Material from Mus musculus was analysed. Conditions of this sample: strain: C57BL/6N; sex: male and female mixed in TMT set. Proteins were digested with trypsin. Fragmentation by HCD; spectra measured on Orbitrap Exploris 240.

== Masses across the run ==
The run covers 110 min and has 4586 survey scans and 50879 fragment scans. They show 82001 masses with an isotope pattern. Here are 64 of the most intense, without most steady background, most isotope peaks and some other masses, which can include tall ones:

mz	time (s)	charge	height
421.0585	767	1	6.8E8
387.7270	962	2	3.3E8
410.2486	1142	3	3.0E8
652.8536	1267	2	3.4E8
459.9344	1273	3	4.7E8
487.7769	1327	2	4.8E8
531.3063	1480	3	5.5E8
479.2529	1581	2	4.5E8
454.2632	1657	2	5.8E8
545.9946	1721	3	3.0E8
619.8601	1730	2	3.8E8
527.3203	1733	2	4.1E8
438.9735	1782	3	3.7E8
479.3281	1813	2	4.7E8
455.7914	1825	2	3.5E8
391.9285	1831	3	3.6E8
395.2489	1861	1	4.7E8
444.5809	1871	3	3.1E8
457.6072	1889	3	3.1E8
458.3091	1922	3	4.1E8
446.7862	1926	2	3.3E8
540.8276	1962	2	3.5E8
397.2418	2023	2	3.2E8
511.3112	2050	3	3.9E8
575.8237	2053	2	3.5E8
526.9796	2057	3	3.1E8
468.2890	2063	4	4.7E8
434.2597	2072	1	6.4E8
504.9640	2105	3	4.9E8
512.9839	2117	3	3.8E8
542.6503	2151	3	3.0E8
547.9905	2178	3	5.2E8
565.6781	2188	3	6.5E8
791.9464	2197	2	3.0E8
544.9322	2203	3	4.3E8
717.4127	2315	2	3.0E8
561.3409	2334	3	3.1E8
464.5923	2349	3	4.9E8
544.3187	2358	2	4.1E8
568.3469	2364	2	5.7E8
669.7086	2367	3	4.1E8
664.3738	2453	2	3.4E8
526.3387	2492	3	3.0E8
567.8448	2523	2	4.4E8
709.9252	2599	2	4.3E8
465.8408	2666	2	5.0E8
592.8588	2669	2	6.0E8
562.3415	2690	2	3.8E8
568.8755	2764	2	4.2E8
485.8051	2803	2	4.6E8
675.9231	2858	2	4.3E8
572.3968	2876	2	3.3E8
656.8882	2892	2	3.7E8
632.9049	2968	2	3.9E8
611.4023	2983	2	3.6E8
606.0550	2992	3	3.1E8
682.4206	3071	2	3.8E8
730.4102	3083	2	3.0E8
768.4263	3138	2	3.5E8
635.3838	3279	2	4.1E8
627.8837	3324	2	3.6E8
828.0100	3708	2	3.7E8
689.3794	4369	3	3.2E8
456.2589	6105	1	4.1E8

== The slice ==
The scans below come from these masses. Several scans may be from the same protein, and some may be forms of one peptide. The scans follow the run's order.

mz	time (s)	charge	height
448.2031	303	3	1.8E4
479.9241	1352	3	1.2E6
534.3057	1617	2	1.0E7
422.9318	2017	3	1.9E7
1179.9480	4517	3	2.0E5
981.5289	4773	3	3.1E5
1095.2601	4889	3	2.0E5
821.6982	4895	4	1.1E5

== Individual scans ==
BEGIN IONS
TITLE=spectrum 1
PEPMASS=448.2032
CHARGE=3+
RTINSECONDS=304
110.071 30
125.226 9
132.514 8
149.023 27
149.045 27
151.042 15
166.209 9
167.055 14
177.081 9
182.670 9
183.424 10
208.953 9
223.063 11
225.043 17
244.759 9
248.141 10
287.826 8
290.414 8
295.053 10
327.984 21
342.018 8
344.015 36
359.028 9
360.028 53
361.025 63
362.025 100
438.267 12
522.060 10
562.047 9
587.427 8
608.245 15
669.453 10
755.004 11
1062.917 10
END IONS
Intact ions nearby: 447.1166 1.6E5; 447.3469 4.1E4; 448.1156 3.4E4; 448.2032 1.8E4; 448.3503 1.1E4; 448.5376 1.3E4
Rank 1: [TMT6plex]-AHHC[Carbamidomethyl]SAC[Carbamidomethyl]DR - outside chance, 35% / none of these - favoured, 65%
Protein: Palmitoyltransferase ZDHHC20 (Zdhhc20, Q5Y5T1), if the peptide is right
Fragment assignments:
* 110.071 = imm(H)
* 438.267 = b2
* 608.245 = y5

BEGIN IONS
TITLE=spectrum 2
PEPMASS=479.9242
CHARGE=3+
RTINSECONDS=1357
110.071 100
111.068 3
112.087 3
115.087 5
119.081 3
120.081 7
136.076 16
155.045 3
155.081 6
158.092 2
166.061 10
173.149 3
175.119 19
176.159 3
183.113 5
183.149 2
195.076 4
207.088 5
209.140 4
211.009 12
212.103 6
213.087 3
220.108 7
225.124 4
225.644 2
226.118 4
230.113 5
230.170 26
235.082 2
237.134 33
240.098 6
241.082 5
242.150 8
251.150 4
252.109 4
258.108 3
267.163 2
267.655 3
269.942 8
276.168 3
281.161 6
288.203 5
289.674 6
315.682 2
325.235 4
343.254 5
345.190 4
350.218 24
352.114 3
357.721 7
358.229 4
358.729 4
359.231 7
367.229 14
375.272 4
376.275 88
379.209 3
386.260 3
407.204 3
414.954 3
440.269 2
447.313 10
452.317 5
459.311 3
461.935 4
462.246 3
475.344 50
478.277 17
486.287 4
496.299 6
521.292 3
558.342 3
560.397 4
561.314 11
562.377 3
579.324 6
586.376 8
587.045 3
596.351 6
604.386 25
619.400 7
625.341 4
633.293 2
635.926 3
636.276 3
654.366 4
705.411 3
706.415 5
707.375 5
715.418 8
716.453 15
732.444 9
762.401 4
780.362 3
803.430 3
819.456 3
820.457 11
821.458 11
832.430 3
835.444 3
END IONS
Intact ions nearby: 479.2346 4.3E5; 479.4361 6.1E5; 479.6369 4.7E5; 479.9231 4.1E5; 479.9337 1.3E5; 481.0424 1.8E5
Rank 1: not identified

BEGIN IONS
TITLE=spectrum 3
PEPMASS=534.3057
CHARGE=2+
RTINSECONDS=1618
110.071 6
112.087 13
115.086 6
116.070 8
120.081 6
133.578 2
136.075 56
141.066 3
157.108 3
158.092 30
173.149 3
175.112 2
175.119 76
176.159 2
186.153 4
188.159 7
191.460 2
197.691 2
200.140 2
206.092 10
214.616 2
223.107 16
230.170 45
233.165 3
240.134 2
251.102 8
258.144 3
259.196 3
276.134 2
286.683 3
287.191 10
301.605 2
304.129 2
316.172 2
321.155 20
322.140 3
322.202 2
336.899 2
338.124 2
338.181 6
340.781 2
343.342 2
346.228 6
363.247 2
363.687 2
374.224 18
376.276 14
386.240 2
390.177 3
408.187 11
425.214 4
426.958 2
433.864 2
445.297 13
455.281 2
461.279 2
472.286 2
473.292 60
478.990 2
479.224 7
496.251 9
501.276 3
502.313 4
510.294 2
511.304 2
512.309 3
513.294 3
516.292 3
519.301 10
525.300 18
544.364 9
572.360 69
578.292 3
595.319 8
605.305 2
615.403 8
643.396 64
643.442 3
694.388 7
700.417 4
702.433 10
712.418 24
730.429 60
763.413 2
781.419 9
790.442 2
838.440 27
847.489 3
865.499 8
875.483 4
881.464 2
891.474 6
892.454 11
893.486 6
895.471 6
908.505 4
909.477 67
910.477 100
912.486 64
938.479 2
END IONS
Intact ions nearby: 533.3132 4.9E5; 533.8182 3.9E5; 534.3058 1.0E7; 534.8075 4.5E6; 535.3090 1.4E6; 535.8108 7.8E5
Rank 1: [TMT6plex]-GSVVASYR - secure, 99%
Protein: Deaminated glutathione amidase (Nit1, Q8VDK1)
Fragment assignments:
* 112.087 = imm(R-NH3)
* 136.075 = imm(Y)
* 157.108 = y1-H2O
* 158.092 = y1-NH3
* 175.119 = y1
* 223.107 = int(SY-CO)
* 230.170 = cleaved tag
* 240.134 = int(VAS-H2O)
* 251.102 = int(SY)
* 258.144 = int(VAS)
* 259.196 = a1
* 287.191 = b1
* 304.129 = int(ASY-H2O)
* 321.155 = y2-NH3
* 322.140 = int(ASY)
* 338.181 = y2
* 346.228 = a2
* 374.224 = b2
* 408.187 = y3-NH3
* 425.214 = y3
* 445.297 = a3
* 455.281 = b3-H2O
* 473.292 = b3
* 479.224 = y4-NH3
* 496.251 = y4
* 525.300 = parent-H2O++
* 544.364 = a4
* 572.360 = b4
* 578.292 = y5-NH3
* 595.319 = y5
* 615.403 = a5
* 643.396 = b5
* 694.388 = y6
* 702.433 = a6
* 712.418 = b6-H2O
* 730.429 = b6
* 763.413 = y7-H2O
* 781.419 = y7
* 865.499 = a7
* 875.483 = b7-H2O
* 893.486 = b7

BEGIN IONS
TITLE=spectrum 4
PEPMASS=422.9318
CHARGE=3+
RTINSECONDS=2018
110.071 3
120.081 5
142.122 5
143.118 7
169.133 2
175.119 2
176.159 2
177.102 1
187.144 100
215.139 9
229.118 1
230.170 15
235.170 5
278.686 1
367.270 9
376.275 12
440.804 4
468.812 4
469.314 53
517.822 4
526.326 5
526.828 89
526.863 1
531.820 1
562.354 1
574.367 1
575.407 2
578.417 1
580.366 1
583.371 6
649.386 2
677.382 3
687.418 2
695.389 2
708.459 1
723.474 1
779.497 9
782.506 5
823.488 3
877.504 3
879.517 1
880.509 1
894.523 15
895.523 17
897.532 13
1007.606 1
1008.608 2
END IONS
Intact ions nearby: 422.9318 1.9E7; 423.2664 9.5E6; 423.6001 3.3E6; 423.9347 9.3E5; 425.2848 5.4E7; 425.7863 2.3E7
Rank 1: unidentified

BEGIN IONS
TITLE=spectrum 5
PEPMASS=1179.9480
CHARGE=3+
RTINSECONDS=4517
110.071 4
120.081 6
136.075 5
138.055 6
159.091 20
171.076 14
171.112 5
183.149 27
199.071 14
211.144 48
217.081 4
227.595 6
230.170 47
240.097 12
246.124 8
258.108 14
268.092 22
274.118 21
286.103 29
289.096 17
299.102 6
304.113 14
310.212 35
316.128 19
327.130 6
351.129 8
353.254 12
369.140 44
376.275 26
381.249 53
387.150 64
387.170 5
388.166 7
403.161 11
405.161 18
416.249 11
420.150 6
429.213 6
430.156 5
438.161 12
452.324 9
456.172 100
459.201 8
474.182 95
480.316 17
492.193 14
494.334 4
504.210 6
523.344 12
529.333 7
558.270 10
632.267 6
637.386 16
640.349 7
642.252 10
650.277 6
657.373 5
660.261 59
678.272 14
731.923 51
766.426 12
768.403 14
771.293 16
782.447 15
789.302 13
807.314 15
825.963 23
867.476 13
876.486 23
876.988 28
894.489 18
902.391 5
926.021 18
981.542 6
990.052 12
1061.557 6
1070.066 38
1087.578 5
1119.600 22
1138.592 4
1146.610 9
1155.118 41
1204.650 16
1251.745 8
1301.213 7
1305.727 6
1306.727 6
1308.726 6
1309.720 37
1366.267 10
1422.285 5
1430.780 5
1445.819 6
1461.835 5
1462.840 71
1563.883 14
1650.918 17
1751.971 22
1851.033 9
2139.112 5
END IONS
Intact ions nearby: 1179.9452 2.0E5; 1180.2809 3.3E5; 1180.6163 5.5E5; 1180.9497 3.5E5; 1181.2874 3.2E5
Rank 1: [Acetyl]-SSSTSWELPLVAVC[Carbamidomethyl]QVTSTPNK[TMT6plex]QENFK[TMT6plex] - secure, 99%
Protein: Deaminated glutathione amidase (Nit1, Q8VDK1)
Fragment assignments:
* 120.081 = imm(F)
* 159.091 = imm(W)
* 171.112 = int(VA)
* 183.149 = int(LP-CO)
* 199.071 = b2-H2O
* 211.144 = int(LP)
* 217.081 = b2
* 230.170 = cleaved tag
* 240.097 = int(QE-H2O)
* 246.124 = int(SW-CO)
* 258.108 = int(QE)
* 274.118 = int(SW)
* 286.103 = b3-H2O
* 289.096 = int(C[Carbamidomethyl]Q)
* 304.113 = b3
* 310.212 = int(PLV)
* 316.128 = int(WE)
* 376.275 = y1
* 381.249 = int(PLVA)
* 387.150 = b4-H2O
* 388.166 = int(VC[Carbamidomethyl]Q)
* 403.161 = int(SWE)
* 405.161 = b4
* 429.213 = int(WEL)
* 459.201 = int(AVC[Carbamidomethyl]Q)
* 474.182 = b5-H2O
* 480.316 = int(PLVAV)
* 492.193 = b5
* 504.210 = int(TSWE)
* 523.344 = y2
* 637.386 = y3
* 640.349 = int(PLVAVC[Carbamidomethyl])
* 650.277 = a6
* 660.261 = b6-H2O
* 678.272 = b6
* 731.923 = y8++
* 766.426 = y4
* 782.447 = y9++
* 789.302 = b7-H2O
* 807.314 = b7
* 825.963 = y10++
* 867.476 = y11-H2O++
* 876.486 = y11++
* 876.988 = y11++ iso1
* 894.489 = y5
* 902.391 = b8-H2O
* 926.021 = y12++
* 981.542 = y13-NH3++
* 990.052 = y13++
* 1061.557 = y14-NH3++
* 1070.066 = y14++
* 1119.600 = y15++
* 1146.610 = y16-NH3++
* 1155.118 = y16++
* 1204.650 = y17++
* 1251.745 = y6
* 1301.213 = y19-NH3++
* 1309.720 = y19++
* 1366.267 = y20++
* 1430.780 = y21++
* 1445.819 = y8-NH3
* 1462.840 = y8
* 1563.883 = y9
* 1650.918 = y10
* 1751.971 = y11
* 1851.033 = y12
* 2139.112 = y14

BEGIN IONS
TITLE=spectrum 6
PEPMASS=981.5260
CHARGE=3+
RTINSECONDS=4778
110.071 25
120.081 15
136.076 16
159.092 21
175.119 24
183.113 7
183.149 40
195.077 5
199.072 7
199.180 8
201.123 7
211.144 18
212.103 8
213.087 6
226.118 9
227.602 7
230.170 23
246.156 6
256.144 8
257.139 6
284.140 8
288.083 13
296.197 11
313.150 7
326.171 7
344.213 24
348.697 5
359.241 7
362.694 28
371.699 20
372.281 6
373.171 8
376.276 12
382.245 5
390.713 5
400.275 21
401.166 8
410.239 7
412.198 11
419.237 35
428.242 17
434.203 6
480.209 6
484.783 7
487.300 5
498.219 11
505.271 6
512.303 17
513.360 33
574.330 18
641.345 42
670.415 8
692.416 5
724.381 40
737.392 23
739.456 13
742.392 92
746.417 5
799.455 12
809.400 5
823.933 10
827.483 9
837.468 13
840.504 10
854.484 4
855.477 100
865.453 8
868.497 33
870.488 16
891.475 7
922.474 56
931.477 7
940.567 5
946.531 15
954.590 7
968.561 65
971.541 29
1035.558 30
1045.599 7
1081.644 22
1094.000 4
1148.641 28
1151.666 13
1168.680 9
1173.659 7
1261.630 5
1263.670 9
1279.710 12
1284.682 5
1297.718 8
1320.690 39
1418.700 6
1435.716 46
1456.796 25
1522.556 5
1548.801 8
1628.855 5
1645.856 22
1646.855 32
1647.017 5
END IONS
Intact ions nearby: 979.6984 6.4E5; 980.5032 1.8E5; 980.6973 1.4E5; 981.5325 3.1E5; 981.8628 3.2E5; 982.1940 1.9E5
Rank 1: [TMT6plex]-NPAETLLLSEPLN[Deamidated]GDLLGQYSQLAR - secure, 99%
Protein: Deaminated glutathione amidase (Nit1, Q8VDK1)
Fragment assignments:
* 136.076 = imm(Y)
* 175.119 = y1
* 183.113 = int(LS-H2O)
* 183.149 = int(PL-CO)
* 201.123 = int(LS)
* 211.144 = int(PL)
* 230.170 = cleaved tag
* 246.156 = y2
* 288.083 = int(N[Deamidated]GD)
* 326.171 = int(PLN[Deamidated])
* 344.213 = b1
* 359.241 = y3
* 401.166 = int(LN[Deamidated]GD)
* 487.300 = y4
* 498.219 = int(PLN[Deamidated]GD)
* 512.303 = b3
* 574.330 = y5
* 641.345 = b4
* 724.381 = b5-H2O
* 737.392 = y6
* 742.392 = b5
* 827.483 = a6
* 837.468 = b6-H2O
* 855.477 = b6
* 865.453 = y7
* 922.474 = y8
* 940.567 = a7
* 968.561 = b7
* 1035.558 = y9
* 1081.644 = b8
* 1148.641 = y10
* 1168.680 = b9
* 1263.670 = y11
* 1279.710 = b10-H2O
* 1297.718 = b10
* 1320.690 = y12
* 1418.700 = y13-NH3
* 1435.716 = y13
* 1548.801 = y14
* 1645.856 = y15
* 1646.855 = y15 iso1

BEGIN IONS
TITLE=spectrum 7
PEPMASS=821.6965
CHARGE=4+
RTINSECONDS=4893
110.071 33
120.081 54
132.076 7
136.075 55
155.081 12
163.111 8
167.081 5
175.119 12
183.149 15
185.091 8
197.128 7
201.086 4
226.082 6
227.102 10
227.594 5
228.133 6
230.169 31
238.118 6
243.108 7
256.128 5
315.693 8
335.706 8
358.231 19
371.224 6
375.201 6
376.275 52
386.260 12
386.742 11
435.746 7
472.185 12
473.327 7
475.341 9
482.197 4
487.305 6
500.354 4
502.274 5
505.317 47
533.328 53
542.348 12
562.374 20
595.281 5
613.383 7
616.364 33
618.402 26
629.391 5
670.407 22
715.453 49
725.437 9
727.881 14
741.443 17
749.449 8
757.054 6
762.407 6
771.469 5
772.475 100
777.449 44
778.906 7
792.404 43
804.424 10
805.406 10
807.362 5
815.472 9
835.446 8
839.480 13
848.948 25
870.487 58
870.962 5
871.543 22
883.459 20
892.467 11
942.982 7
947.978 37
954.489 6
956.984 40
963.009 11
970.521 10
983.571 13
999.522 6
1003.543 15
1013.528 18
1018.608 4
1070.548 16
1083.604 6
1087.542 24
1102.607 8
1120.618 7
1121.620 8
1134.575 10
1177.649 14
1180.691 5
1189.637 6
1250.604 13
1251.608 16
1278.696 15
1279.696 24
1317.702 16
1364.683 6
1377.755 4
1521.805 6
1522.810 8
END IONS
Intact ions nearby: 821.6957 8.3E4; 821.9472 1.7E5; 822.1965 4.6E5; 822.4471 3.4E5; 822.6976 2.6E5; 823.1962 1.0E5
Rank 1: [TMT6plex]-LAQAGAEILTYPSAFGSVTGPAHWEVLLR - secure, 99%
Protein: Deaminated glutathione amidase (Nit1, Q8VDK1)
Fragment assignments:
* 110.071 = imm(H)
* 120.081 = imm(F)
* 136.075 = imm(Y)
* 175.119 = y1
* 230.169 = cleaved tag
* 238.118 = int(PSA-H2O)
* 256.128 = int(PSA)
* 500.354 = y4
* 542.348 = b3
* 613.383 = b4
* 629.391 = y5
* 670.407 = b5
* 741.443 = b6
* 815.472 = y6
* 870.487 = b7
* 983.571 = b8
* 1102.607 = y9-H2O
* 1120.618 = y9
* 1121.620 = y9 iso1
* 1177.649 = y10
* 1180.691 = b10-NH3
* 1278.696 = y11
* 1377.755 = y12
* 1521.805 = y14
* 1522.810 = y14 iso1

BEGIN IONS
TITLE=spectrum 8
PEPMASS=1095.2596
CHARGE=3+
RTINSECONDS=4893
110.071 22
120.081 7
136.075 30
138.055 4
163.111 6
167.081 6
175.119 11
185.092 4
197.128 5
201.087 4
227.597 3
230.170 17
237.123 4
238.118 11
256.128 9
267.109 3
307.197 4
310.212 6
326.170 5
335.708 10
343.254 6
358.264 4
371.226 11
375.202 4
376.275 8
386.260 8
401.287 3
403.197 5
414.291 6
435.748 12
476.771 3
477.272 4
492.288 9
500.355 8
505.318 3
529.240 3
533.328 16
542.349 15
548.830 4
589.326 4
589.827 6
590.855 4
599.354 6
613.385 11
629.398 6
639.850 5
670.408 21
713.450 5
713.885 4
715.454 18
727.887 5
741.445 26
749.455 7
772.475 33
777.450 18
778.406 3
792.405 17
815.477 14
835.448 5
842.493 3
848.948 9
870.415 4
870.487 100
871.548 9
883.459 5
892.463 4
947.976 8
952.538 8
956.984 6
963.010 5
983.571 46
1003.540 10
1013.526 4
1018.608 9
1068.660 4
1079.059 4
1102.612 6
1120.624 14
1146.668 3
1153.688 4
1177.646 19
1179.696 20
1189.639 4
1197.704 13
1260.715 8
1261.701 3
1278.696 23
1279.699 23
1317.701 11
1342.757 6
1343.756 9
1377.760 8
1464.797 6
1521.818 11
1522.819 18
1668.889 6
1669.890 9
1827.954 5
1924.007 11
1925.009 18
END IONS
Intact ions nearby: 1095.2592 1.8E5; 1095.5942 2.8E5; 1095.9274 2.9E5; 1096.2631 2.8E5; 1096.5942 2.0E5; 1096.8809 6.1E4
The same neutral mass as scan 7, at another charge and at about the same time. The peaks in common include scan 7's y4, y5, y6, y9, y10, y11, y12 and y14.
Rank 1: [TMT6plex]-LAQAGAEILTYPSAFGSVTGPAHWEVLLR - secure, 99%
Protein: Deaminated glutathione amidase (Nit1, Q8VDK1)
Fragment assignments:
* 110.071 = imm(H)
* 120.081 = imm(F)
* 136.075 = imm(Y)
* 167.081 = int(PS-H2O)
* 175.119 = y1
* 185.092 = int(PS)
* 201.087 = int(AE)
* 230.170 = cleaved tag
* 238.118 = int(PSA-H2O)
* 256.128 = int(PSA)
* 343.254 = b1
* 401.287 = y3
* 403.197 = int(PSAF)
* 414.291 = b2
* 476.771 = y7++
* 477.272 = y7++ iso1
* 500.355 = y4
* 542.349 = b3
* 589.326 = y10++
* 589.827 = y10++ iso1
* 613.385 = b4
* 629.398 = y5
* 639.850 = y11++
* 670.408 = b5
* 713.450 = a6
* 741.445 = b6
* 815.477 = y6
* 842.493 = a7
* 870.487 = b7
* 952.538 = y7
* 983.571 = b8
* 1102.612 = y9-H2O
* 1120.624 = y9
* 1177.646 = y10
* 1179.696 = b10-H2O
* 1197.704 = b10
* 1278.696 = y11
* 1279.699 = y11 iso1
* 1342.757 = b11-H2O
* 1343.756 = b11-H2O iso1
* 1377.760 = y12
* 1464.797 = y13
* 1521.818 = y14
* 1522.819 = y14 iso1
* 1668.889 = y15
* 1669.890 = y15 iso1
* 1924.007 = y18
* 1925.009 = y18 iso1

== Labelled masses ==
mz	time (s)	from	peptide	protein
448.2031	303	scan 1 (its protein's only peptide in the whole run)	[TMT6plex]-AHHC[Carbamidomethyl]SAC[Carbamidomethyl]DR (only a guess)	Zdhhc20, if the peptide is right (rests on one peptide)
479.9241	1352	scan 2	unlabelled	-
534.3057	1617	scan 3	[TMT6plex]-GSVVASYR	Nit1
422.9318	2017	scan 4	unlabelled	-
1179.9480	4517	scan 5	[Acetyl]-SSSTSWELPLVAVC[Carbamidomethyl]QVTSTPNK[TMT6plex]QENFK[TMT6plex]	Nit1
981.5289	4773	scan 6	[TMT6plex]-NPAETLLLSEPLN[Deamidated]GDLLGQYSQLAR	Nit1
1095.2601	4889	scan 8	[TMT6plex]-LAQAGAEILTYPSAFGSVTGPAHWEVLLR	Nit1
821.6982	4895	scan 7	[TMT6plex]-LAQAGAEILTYPSAFGSVTGPAHWEVLLR	Nit1

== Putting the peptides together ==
- Scans 3, 5, 6, 7 and 8: 4 peptides of Deaminated glutathione amidase (Nit1, Q8VDK1). These scans cover residues 35-61, 90-114, 149-156 and 211-239 of its 323 residues.